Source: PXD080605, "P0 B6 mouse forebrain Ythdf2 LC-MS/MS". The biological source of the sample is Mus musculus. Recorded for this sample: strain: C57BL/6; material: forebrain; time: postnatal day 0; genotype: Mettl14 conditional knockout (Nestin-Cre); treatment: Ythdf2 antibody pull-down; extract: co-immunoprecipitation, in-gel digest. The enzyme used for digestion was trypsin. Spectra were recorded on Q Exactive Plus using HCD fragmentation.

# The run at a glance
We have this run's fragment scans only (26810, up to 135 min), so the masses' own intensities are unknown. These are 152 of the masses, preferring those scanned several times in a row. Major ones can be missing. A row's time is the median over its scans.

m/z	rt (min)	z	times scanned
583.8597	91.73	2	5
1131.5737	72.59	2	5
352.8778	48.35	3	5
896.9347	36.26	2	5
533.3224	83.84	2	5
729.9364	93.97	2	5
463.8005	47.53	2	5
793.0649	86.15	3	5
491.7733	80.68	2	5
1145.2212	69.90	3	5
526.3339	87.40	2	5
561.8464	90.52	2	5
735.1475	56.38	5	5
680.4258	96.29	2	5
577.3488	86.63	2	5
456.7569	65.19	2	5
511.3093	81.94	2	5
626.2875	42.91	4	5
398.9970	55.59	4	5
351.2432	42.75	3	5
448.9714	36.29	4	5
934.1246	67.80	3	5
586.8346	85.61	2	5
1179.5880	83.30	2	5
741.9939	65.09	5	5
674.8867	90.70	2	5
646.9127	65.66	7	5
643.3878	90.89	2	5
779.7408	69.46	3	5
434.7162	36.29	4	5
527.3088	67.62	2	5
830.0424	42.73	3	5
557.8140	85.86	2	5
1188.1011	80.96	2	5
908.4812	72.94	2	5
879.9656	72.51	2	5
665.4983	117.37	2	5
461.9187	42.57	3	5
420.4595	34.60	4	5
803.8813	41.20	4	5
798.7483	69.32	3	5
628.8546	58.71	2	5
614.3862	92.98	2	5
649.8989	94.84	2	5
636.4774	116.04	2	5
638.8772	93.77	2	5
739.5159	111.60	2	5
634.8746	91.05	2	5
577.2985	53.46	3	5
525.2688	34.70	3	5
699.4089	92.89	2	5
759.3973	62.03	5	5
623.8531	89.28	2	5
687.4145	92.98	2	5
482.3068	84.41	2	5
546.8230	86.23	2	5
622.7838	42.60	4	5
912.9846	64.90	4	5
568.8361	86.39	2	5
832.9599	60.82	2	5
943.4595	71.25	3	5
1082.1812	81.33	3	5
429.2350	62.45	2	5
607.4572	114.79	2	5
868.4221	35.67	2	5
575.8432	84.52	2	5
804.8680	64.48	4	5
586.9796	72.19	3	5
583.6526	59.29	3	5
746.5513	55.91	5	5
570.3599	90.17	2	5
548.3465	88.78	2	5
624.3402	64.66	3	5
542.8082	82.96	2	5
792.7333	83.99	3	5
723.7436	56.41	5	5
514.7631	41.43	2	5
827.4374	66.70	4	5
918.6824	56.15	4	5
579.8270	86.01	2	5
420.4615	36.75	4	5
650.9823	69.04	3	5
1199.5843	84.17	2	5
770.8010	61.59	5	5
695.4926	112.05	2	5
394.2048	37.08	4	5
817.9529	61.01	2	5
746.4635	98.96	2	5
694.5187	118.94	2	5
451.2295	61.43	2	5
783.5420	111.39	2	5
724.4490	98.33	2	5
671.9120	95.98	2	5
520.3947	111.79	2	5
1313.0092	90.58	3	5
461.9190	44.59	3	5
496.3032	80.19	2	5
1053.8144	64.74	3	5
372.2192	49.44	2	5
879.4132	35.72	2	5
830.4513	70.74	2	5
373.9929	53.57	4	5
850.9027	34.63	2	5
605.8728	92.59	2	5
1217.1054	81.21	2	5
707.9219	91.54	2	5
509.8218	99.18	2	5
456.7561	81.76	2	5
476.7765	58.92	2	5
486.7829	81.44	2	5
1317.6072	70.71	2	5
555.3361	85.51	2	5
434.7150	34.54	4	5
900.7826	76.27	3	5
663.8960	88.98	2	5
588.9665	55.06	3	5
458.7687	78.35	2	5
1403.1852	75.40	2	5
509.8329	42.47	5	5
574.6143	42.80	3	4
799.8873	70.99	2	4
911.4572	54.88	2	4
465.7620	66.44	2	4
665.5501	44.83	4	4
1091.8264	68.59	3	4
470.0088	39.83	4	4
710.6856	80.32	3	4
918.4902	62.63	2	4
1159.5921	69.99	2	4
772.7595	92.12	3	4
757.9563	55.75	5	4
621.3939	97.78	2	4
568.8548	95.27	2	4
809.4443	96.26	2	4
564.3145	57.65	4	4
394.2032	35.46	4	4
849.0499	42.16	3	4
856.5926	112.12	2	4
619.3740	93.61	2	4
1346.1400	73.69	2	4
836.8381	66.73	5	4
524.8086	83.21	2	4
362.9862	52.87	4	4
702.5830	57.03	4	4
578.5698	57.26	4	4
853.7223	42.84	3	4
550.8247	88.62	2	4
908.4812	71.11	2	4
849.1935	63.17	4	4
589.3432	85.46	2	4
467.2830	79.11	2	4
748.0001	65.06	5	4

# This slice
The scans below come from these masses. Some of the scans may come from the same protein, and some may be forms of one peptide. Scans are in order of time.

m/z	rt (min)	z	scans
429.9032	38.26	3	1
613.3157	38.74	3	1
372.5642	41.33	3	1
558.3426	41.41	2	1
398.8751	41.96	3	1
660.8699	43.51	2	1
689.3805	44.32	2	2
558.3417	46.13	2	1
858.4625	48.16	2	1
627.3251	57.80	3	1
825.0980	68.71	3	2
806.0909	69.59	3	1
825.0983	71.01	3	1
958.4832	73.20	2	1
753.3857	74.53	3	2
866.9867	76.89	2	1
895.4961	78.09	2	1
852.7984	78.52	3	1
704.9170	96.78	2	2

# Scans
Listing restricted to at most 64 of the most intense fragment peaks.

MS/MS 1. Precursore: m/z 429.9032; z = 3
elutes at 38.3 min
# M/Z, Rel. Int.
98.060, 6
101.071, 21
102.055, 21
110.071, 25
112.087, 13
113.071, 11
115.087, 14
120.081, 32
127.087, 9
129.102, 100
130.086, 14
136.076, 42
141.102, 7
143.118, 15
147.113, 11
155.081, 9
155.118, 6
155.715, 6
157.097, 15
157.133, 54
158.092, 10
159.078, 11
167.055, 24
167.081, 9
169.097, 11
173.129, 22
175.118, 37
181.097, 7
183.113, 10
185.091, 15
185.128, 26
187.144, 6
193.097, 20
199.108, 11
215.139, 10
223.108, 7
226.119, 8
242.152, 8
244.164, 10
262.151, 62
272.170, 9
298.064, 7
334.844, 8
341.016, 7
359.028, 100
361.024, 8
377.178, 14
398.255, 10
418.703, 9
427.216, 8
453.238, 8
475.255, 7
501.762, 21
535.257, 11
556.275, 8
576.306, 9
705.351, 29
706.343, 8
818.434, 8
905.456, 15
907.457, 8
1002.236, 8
Peak labels: 175.118 is y1 +R; 262.151 is y2 +S; 377.178 is y3 +D; 576.306 is y5 +AK; 705.351 is y6 +E; 818.434 is y7 +I; 905.456 is y8 +S; 453.238 is y8^2; 501.762 is y9^2 +P; 334.844 is y9^3; 185.128 is b2 +AL; 158.092 is y1-NH3; 157.133 is a2; 427.216 is internal PSIE; 102.055 is imm(E); 112.087 is imm(R-NH3)
Best hit: ALTPSIEAKDSR - 99%

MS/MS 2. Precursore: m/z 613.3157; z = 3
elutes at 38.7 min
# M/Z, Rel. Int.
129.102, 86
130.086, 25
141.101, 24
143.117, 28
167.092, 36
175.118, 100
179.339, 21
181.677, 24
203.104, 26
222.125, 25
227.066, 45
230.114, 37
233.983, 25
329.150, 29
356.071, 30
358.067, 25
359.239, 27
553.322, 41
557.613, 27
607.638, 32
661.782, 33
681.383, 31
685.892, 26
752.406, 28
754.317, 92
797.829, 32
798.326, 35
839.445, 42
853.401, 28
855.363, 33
Peak labels: 175.118 is y1 +R; 359.239 is y3 +AL; 553.322 is y4 +H(cam); 681.383 is y5 +Q; 839.445 is y7 +SA; 329.150 is b5^2; 607.638 is p-NH3^3
Best hit: QQREDITQSAQH(cam)ALR - 90%

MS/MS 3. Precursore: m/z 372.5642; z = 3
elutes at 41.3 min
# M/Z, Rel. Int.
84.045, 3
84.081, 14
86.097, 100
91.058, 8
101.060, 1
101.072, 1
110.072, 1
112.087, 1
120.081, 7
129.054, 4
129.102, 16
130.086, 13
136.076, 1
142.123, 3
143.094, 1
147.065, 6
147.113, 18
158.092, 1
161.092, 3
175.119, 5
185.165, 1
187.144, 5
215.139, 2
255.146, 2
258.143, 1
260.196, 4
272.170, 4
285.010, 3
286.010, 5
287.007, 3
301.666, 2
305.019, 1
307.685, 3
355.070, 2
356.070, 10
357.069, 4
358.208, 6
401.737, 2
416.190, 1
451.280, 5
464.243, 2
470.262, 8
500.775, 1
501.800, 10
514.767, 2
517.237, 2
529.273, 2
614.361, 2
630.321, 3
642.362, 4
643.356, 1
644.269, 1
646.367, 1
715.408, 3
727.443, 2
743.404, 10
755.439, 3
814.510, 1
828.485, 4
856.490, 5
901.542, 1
Peak labels: 147.113 is y1 +K; 260.196 is y2 +I; 187.144 is y3^2 +L; 814.510 is y6 +D(cam)RL; 901.542 is y7 +S; 451.280 is y7^2; 501.800 is y8^2 +T; 215.139 is b2 +IT; 630.321 is b5 +SD(cam)R; 743.404 is b6 +L; 856.490 is b7 +L; 129.102 is y1-H2O; 130.086 is y1-NH3; 715.408 is a6; 416.190 is internal SD(cam)R; 517.237 is internal TSD(cam)R; 529.273 is internal SD(cam)RL; 84.081 is imm(K-NH3); 86.097 is imm(L/I); 112.087 is imm(R-NH3)
Best hit: ITSD(cam)RLLIK - 70%

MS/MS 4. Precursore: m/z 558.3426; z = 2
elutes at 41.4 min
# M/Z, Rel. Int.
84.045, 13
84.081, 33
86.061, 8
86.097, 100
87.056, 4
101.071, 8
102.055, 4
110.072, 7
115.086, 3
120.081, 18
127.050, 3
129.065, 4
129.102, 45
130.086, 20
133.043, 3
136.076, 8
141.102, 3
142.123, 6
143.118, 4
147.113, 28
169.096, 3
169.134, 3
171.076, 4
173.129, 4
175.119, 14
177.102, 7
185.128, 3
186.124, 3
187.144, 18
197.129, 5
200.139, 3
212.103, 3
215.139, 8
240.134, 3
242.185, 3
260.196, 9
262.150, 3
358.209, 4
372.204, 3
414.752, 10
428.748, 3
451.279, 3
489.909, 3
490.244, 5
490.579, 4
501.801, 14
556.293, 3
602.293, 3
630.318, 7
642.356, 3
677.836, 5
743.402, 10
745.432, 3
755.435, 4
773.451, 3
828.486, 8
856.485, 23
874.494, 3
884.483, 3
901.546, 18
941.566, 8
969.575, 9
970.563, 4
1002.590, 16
Peak labels: 147.113 is y1 +K; 260.196 is y2 +I; 901.546 is y7; 451.279 is y7^2; 1002.590 is y8 +T; 501.801 is y8^2; 215.139 is b2 +IT; 630.318 is b5 +SD(cam)R; 743.402 is b6 +L; 372.204 is b6^2; 856.485 is b7 +L; 428.748 is b7^2; 969.575 is b8 +I; 129.102 is y1-H2O; 130.086 is y1-NH3; 242.185 is y2-H2O; 197.129 is b2-H2O; 187.144 is a2; 84.081 is imm(K-NH3); 86.097 is imm(L/I)
Best hit: ITSD(cam)RLLIK - 70%

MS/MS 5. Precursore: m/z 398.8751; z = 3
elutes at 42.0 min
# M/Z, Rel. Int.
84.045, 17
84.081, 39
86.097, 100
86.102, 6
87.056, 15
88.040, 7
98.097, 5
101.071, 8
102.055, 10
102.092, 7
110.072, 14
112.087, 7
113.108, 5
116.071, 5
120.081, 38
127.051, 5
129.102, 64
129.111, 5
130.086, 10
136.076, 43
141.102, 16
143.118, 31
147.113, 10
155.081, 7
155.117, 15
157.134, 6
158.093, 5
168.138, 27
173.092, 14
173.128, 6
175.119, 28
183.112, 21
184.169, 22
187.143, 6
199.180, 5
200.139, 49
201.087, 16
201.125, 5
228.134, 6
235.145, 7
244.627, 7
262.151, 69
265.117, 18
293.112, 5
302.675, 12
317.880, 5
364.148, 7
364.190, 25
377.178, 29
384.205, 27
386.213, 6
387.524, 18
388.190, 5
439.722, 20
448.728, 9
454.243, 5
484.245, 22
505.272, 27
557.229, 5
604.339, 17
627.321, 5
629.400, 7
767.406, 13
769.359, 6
Peak labels: 175.119 is y1 +R; 262.151 is y2 +S; 377.178 is y3 +D; 505.272 is y4 +K; 604.339 is y5 +V; 302.675 is y5^2; 767.406 is y6 +Y; 384.205 is y6^2; 448.728 is y7^2 +E; 484.245 is y8^2 +A; 228.134 is b2 +NL; 158.093 is y1-NH3; 244.627 is y4-NH3^2; 439.722 is y7-H2O^2; 87.056 is a1; 200.139 is a2; 173.092 is internal AE-CO; 201.087 is internal AE; 265.117 is internal EY-CO; 293.112 is internal EY; 364.148 is internal AEY; 84.045 is imm(E-H2O); 84.081 is imm(K-NH3); 86.097 is imm(L/I); 88.040 is imm(D); 102.055 is imm(E); 112.087 is imm(R-NH3); 136.076 is imm(Y)
Best hit: NLAEYVKDSR - 99%

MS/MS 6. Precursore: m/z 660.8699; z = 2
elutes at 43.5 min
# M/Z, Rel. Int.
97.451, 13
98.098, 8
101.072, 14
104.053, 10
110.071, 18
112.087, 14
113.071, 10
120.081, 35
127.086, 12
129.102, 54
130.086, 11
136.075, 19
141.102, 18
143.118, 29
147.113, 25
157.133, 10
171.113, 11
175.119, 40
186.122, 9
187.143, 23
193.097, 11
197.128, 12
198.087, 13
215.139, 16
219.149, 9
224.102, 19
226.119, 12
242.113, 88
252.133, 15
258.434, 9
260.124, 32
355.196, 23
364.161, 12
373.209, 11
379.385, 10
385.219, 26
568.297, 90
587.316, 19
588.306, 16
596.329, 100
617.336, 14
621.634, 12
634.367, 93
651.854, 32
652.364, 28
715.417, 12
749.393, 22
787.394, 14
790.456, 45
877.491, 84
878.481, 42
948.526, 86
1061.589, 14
Peak labels: 147.113 is y1 +K; 634.367 is y5; 790.456 is y7 +GV; 877.491 is y8 +S; 948.526 is y9 +A; 260.124 is b3 +AST; 373.209 is b4 +L; 588.306 is b7 +ASG; 129.102 is y1-H2O; 130.086 is y1-NH3; 617.336 is y5-NH3; 715.417 is y6-H2O; 242.113 is b3-H2O; 355.196 is b4-H2O; 651.854 is p-H2O^2; 187.143 is internal TL-CO; 197.128 is internal VP; 215.139 is internal TL; 112.087 is imm(R-NH3); 120.081 is imm(F)
Best hit: ASTLASGVPSRFK - 99%

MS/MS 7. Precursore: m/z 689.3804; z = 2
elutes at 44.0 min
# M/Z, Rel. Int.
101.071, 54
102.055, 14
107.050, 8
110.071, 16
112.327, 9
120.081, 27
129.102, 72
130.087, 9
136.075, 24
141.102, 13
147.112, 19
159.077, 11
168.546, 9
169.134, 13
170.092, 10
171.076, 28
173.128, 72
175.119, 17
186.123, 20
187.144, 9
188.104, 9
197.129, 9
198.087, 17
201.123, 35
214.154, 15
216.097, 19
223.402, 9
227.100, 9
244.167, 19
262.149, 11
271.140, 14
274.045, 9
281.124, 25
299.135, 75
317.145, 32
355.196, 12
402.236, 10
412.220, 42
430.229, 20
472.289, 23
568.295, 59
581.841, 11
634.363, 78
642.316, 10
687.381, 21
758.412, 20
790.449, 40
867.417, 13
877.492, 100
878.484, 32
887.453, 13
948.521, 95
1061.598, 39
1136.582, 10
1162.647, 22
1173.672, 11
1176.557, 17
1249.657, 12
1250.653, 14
Compared with scan 6, this peptide measures about 57.02 Da heavier. The peaks in common include scan 6's y1, y5, y7, y8 and y9. Moved by the same mass: that scan's b3 to 317.145, b4 to 430.229.
Peak labels: 147.112 is y1 +K; 634.363 is y5; 790.449 is y7 +GV; 877.492 is y8 +S; 948.521 is y9 +A; 1061.598 is y10 +L; 1162.647 is y11 +T; 581.841 is y11^2; 216.097 is b2 +(cam)-AS; 317.145 is b3 +T; 430.229 is b4 +L; 129.102 is y1-H2O; 130.087 is y1-NH3; 198.087 is b2-H2O; 299.135 is b3-H2O; 412.220 is b4-H2O; 101.071 is a1; 188.104 is a2; 402.236 is a4; 159.077 is internal AS; 169.134 is internal VP-CO; 197.129 is internal VP; 120.081 is imm(F)
Best hit: (cam)-ASTLASGVPSRFK - 65%

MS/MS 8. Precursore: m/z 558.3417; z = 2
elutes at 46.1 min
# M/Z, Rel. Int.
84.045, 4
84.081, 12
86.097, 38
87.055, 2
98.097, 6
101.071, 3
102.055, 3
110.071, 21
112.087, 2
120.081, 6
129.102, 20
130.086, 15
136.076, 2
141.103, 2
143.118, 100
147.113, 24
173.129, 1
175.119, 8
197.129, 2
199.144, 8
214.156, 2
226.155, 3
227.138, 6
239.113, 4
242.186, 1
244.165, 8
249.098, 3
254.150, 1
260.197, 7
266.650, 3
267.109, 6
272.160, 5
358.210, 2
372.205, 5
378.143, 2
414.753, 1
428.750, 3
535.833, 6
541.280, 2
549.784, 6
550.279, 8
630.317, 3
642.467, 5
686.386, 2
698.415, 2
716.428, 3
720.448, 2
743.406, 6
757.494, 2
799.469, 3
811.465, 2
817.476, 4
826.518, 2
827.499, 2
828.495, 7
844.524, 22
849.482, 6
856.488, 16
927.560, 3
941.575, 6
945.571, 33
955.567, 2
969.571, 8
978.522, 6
Peak labels: 147.113 is y1 +K; 260.197 is y2 +I; 642.467 is y5 +RLL; 757.494 is y6 +D; 844.524 is y7 +S; 945.571 is y8 +T; 272.160 is b2 +(cam)-IT; 630.317 is b5 +SDR; 743.406 is b6 +L; 372.205 is b6^2; 856.488 is b7 +L; 428.750 is b7^2; 969.571 is b8 +I; 129.102 is y1-H2O; 130.086 is y1-NH3; 242.186 is y2-H2O; 826.518 is y7-H2O; 827.499 is y7-NH3; 927.560 is y8-H2O; 254.150 is b2-H2O; 143.118 is a1; 244.165 is a2; 828.495 is a7; 941.575 is a8; 84.081 is imm(K-NH3); 86.097 is imm(L/I); 112.087 is imm(R-NH3)
Best hit: (cam)-ITSDRLLIK - 75%

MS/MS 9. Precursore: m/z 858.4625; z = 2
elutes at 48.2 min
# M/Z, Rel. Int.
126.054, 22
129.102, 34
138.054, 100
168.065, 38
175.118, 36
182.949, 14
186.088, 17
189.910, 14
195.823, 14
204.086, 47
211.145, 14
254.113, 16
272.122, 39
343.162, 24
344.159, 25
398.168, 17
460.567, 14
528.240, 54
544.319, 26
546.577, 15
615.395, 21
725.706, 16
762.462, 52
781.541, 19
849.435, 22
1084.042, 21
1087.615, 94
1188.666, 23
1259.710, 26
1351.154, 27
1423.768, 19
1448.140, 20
Peak labels: 175.118 is y1 +R; 615.395 is y5; 762.462 is y6 +F; 1087.615 is y9 +PLD; 544.319 is y9^2; 1188.666 is y10 +T; 1259.710 is y11 +A; 272.122 is b3 +(ac)-ATG; 343.162 is b4 +A; 528.240 is b6 +NA; 254.113 is b3-H2O; 849.435 is p-H2O^2; 186.088 is internal AN; 211.145 is internal PL
Best hit: (ac)-ATGANATPLDFPSKKR - 99%

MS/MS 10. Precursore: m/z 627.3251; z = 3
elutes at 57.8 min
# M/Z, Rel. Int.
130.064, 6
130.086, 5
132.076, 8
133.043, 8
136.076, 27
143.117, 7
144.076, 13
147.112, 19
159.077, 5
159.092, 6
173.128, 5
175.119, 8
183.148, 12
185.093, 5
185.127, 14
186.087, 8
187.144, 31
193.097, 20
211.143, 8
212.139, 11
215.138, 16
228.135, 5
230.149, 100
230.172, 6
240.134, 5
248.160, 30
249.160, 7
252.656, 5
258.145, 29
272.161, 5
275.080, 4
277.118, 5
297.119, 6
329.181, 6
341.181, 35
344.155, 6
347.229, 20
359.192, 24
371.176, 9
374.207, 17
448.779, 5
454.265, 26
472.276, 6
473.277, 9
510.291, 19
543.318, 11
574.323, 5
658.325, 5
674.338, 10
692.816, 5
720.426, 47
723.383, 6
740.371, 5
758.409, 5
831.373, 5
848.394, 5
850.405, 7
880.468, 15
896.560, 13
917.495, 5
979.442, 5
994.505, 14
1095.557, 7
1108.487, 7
Peak labels: 147.112 is y1 +K; 248.160 is y2 +T; 347.229 is y3 +V; 510.291 is y4 +Y; 720.426 is y6 +PL; 880.468 is y7 +C(cam); 994.505 is y8 +N; 1095.557 is y9 +T; 258.145 is b2 +(cam)-SI; 359.192 is b3 +T; 472.276 is b4 +I; 543.318 is b5 +A; 130.086 is y1-NH3; 240.134 is b2-H2O; 341.181 is b3-H2O; 454.265 is b4-H2O; 230.149 is a2; 183.148 is internal PL-CO; 185.127 is internal IA; 186.087 is internal AN; 187.144 is internal IT-CO; 211.143 is internal PL; 215.138 is internal IT; 275.080 is internal NC(cam); 344.155 is internal NQT; 371.176 is internal C(cam)PL; 374.207 is internal PLY; 473.277 is internal PLYV; 574.323 is internal PLYVT; 133.043 is imm(C(cam)); 136.076 is imm(Y)
Best hit: (cam)-SITIANQTNC(cam)PLYVTK - 75%

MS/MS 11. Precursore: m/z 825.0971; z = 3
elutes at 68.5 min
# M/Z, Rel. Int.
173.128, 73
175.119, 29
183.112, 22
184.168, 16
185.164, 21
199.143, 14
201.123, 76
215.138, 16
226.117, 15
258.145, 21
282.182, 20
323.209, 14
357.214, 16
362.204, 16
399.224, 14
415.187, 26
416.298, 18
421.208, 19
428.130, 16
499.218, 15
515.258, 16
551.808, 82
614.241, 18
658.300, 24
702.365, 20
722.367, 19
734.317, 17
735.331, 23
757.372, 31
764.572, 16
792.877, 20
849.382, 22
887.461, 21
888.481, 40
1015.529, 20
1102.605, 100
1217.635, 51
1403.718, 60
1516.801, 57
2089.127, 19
Peak labels: no ion series assigned
Best hit: not identified

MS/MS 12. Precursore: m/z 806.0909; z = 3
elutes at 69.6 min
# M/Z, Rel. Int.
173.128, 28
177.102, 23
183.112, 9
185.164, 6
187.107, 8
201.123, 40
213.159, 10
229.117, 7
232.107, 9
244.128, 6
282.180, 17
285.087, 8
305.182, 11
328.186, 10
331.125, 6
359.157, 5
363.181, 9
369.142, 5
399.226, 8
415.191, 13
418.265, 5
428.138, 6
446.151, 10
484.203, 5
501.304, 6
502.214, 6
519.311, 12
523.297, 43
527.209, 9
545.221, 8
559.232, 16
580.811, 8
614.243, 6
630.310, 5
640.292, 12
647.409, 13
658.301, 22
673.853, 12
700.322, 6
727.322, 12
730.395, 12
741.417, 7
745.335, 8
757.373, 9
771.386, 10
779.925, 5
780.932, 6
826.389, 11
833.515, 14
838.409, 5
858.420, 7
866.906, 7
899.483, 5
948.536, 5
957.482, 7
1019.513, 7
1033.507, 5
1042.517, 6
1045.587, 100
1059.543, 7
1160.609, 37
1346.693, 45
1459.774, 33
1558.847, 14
Peak labels: 305.182 is y3 +SAK; 418.265 is y4 +I; 519.311 is y5 +T; 647.409 is y6 +K; 833.515 is y8 +SV; 948.536 is y9 +D; 1045.587 is y10 +P; 523.297 is y10^2; 1160.609 is y11 +D; 580.811 is y11^2; 1346.693 is y12 +W; 673.853 is y12^2; 1459.774 is y13 +I; 730.395 is y13^2; 1558.847 is y14 +V; 779.925 is y14^2; 201.123 is b2 +IS; 630.310 is b7; 745.335 is b8 +D; 858.420 is b9 +L; 957.482 is b10 +V; 501.304 is y5-H2O; 183.112 is b2-H2O; 282.180 is b3-H2O; 727.322 is b8-H2O; 173.128 is a2; 185.164 is internal LV-CO; 187.107 is internal SV; 213.159 is internal LV; 229.117 is internal DL; 244.128 is internal SVG; 328.186 is internal DLV; 331.125 is internal GSDA; 359.157 is internal VGSD; 399.226 is internal ADLV
Best hit: ISVGSDADLVIWDPDSVKTISAK - 99%

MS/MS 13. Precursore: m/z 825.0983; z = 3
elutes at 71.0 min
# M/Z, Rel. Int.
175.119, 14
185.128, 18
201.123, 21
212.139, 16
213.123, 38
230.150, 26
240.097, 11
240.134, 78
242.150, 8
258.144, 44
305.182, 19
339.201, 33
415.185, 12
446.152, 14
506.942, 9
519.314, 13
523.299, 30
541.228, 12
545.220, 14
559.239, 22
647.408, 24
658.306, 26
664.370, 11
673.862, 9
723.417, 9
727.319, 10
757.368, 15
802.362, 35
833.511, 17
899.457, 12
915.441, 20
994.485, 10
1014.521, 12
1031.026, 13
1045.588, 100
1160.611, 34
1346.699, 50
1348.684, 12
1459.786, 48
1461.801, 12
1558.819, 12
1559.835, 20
Relative to scan 12, this peptide measures about 57.02 Da heavier. Shared peaks include scan 12's y6, y8, y10, y10^2, y11, y12, y12^2 and y13. Shifted by that mass: scan 12's b2 to 258.144, b8 to 802.362, b9 to 915.441, b10 to 1014.521.
Peak labels: 305.182 is y3 +SAK; 519.314 is y5 +TI; 647.408 is y6 +K; 833.511 is y8 +SV; 1045.588 is y10 +PD; 523.299 is y10^2; 1160.611 is y11 +D; 1346.699 is y12 +W; 673.862 is y12^2; 1459.786 is y13 +I; 258.144 is b2 +(cam)-IS; 802.362 is b8; 915.441 is b9 +L; 1014.521 is b10 +V; 201.123 is y2-NH3; 240.134 is b2-H2O; 339.201 is b3-H2O; 230.150 is a2; 415.185 is internal DADL
Best hit: (cam)-ISVGSDADLVIWDPDSVKTISAK - 75%

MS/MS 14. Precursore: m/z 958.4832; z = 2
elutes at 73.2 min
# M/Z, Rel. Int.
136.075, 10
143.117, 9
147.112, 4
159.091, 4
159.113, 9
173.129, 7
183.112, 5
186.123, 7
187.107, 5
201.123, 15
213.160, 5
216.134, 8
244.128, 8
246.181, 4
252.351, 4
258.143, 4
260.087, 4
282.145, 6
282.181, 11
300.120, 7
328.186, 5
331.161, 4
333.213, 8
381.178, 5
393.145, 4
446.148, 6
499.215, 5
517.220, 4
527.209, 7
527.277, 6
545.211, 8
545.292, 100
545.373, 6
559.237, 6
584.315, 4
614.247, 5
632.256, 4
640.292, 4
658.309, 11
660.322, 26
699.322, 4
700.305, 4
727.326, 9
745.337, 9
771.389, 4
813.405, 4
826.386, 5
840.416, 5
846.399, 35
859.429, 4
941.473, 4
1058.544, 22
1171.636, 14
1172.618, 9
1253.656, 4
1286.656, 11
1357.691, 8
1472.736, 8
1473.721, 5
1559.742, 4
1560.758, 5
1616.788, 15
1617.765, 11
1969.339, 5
Against scan 12, the neutral mass is about 500.30 Da lighter. The peaks in common include that scan's b2 and b8. Moved by the same mass: that scan's y6 to 147.112 (y1 here), y8 to 333.213 (y3 here), y10 to 545.292 (y5 here), y11 to 660.322 (y6 here), y12 to 846.399 (y7 here).
Peak labels: 147.112 is y1 +K; 246.181 is y2 +V; 333.213 is y3 +S; 545.292 is y5 +PD; 660.322 is y6 +D; 846.399 is y7 +W; 1058.544 is y9 +VI; 1171.636 is y10 +L; 1286.656 is y11 +D; 1357.691 is y12 +A; 1472.736 is y13 +D; 1559.742 is y14 +S; 1616.788 is y15 +G; 201.123 is b2 +IS; 745.337 is b8; 527.277 is y5-H2O; 941.473 is y8-H2O; 771.389 is y14-H2O^2; 183.112 is b2-H2O; 282.181 is b3-H2O; 727.326 is b8-H2O; 840.416 is b9-H2O; 173.129 is a2; 159.113 is internal SV-CO; 187.107 is internal SV; 213.160 is internal LV; 244.128 is internal SVG; 260.087 is internal GSD; 300.120 is internal PDS; 328.186 is internal DLV; 331.161 is internal SVGS; 159.091 is imm(W); 1560.758 is y14 isotope
Best hit: ISVGSDADLVIWDPDSVK - 99%

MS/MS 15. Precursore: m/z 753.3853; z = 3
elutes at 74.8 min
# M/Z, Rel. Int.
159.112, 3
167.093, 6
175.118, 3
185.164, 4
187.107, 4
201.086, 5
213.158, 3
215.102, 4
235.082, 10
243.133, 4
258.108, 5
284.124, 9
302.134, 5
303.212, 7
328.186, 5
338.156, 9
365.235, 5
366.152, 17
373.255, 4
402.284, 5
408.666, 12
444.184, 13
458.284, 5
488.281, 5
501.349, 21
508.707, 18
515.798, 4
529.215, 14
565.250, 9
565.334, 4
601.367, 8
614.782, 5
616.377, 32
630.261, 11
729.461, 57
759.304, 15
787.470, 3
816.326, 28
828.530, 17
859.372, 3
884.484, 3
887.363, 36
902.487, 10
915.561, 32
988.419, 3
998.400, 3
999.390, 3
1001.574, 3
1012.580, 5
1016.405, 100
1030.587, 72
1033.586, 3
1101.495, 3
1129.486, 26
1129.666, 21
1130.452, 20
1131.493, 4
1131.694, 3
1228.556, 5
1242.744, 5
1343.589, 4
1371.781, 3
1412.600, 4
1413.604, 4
Peak labels: 175.118 is y1 +R; 1030.587 is y8; 515.798 is y8^2; 1129.666 is y9 +V; 565.334 is y9^2; 243.133 is b2 +EL; 1012.580 is y8-H2O
Best hit: ELQNTAASEGQVVVLEC(cam)RVR - 60%

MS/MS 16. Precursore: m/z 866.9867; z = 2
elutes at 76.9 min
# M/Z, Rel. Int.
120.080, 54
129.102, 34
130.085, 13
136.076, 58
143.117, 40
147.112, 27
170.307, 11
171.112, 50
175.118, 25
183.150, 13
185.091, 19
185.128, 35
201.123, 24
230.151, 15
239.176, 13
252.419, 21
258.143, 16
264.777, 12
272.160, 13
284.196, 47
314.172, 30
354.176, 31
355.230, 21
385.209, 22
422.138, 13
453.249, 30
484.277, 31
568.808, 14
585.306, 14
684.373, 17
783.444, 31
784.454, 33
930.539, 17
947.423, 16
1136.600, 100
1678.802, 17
Peak labels: 147.112 is y1 +K; 585.306 is y4 +QYF; 684.373 is y5 +V; 783.444 is y6 +V; 1136.600 is y9 +PQQ; 568.808 is y9^2; 171.112 is b2 +AV; 284.196 is b3 +L; 355.230 is b4 +A; 484.277 is b5 +E; 129.102 is y1-H2O; 130.085 is y1-NH3; 143.117 is a2; 185.128 is internal LA; 314.172 is internal LAE; 354.176 is internal PQQ; 120.080 is imm(F); 136.076 is imm(Y)
Best hit: AVLAELPQQVVQYFK - 99%

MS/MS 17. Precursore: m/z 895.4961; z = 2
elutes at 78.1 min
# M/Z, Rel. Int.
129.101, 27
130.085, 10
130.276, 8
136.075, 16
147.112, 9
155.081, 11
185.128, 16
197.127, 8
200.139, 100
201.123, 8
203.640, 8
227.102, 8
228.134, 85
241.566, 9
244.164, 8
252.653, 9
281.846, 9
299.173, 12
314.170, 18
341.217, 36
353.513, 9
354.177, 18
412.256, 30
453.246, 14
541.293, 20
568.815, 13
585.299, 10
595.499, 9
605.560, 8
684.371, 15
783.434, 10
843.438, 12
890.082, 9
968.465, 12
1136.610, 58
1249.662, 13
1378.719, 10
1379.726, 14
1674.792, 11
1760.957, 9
Against scan 16, the neutral mass is about 57.02 Da heavier. The peaks in common include scan 16's y1, y4, y5, y6, y9 and y9^2. Shifted by that mass: scan 16's b2 to 228.134, b3 to 341.217, b4 to 412.256, b5 to 541.293.
Peak labels: 147.112 is y1 +K; 585.299 is y4 +QYF; 684.371 is y5 +V; 783.434 is y6 +V; 1136.610 is y9 +PQQ; 568.815 is y9^2; 1378.719 is y11 +EL; 228.134 is b2 +(cam)-AV; 341.217 is b3 +L; 412.256 is b4 +A; 541.293 is b5 +E; 129.101 is y1-H2O; 130.085 is y1-NH3; 200.139 is a2; 185.128 is internal LA; 314.170 is internal LAE; 354.177 is internal PQQ; 453.246 is internal PQQV; 136.075 is imm(Y); 1379.726 is y11 isotope
Best hit: (cam)-AVLAELPQQVVQYFK - 75%

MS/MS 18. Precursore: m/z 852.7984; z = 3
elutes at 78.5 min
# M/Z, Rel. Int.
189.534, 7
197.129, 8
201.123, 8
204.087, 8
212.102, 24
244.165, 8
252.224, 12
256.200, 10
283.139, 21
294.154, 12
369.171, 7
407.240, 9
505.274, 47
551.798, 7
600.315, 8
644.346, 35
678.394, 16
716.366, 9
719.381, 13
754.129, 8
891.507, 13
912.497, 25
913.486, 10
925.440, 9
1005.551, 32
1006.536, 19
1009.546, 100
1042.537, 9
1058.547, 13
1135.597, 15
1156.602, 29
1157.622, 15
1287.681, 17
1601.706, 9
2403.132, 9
Peak labels: 716.366 is y6; 912.497 is y8 +PV; 1009.546 is y9 +P; 505.274 is y9^2; 1156.602 is y10 +F; 294.154 is b2 +VH(cam); 407.240 is b3 +L; 678.394 is b6 +TGI; 891.507 is b8 +NV; 1005.551 is b9 +N; 551.798 is b10^2 +P; 1287.681 is b12 +NA; 644.346 is b12^2; 719.381 is y13-NH3^2; 600.315 is b11-NH3^2; 197.129 is internal PV; 212.102 is internal NP; 283.139 is internal PNA
Best hit: VH(cam)LTGINVNPNALFPPVEFPAPR - 40%; else (cam)-VHLTGINVNPNALFPPVEFPAPR - 35%

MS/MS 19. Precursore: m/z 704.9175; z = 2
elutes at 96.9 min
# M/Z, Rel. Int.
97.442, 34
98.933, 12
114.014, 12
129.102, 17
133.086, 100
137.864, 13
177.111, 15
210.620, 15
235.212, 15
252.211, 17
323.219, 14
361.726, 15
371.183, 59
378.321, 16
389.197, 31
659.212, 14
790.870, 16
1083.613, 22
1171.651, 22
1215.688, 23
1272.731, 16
Peak labels: no ion series assigned
Best hit: unidentified

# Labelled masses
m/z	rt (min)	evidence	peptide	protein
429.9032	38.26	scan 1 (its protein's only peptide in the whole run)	ALTPSIEAKDSR	Atxn2 (rests on one peptide)
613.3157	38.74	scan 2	QQREDITQSAQH(cam)ALR	Ilf3
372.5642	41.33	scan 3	ITSD(cam)RLLIK (uncertain)	Dpysl2 (or a close relative), if the peptide is right
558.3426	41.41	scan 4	ITSD(cam)RLLIK (uncertain)	Dpysl2 (or a close relative), if the peptide is right
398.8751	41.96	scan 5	NLAEYVKDSR	Nxf1
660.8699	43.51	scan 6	ASTLASGVPSRFK	-
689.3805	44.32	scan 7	(cam)-ASTLASGVPSRFK (uncertain)	-
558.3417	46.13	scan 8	(cam)-ITSDRLLIK (uncertain)	Dpysl2 (or a close relative), if the peptide is right
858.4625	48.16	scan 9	(ac)-ATGANATPLDFPSKKR	Sf1
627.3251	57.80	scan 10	(cam)-SITIANQTNC(cam)PLYVTK (uncertain)	Dpysl2, if the peptide is right
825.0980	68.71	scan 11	no label	-
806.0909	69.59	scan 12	ISVGSDADLVIWDPDSVKTISAK	Dpysl2
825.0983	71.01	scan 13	(cam)-ISVGSDADLVIWDPDSVKTISAK (uncertain)	Dpysl2, if the peptide is right
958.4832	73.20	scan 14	ISVGSDADLVIWDPDSVK	Dpysl2
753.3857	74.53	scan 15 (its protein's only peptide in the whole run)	ELQNTAASEGQVVVLEC(cam)RVR (uncertain)	Palld, if the peptide is right (rests on one peptide)
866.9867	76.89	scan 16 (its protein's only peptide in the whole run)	AVLAELPQQVVQYFK	Cpne2 (rests on one peptide)
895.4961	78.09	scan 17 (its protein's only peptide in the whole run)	(cam)-AVLAELPQQVVQYFK (uncertain)	Cpne2, if the peptide is right (rests on one peptide)
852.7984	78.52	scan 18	VH(cam)LTGINVNPNALFPPVEFPAPR (only a guess)	Fasn, if the peptide is right
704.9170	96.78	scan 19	no label	-

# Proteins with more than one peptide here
- Scans 12 and 14: 2 peptides of Dihydropyrimidinase-related protein 2 (Dpysl2, O08553). These scans cover residues 401-423 of its 572 residues. Scans 3, 4, 8, 10 and 13 may belong here too.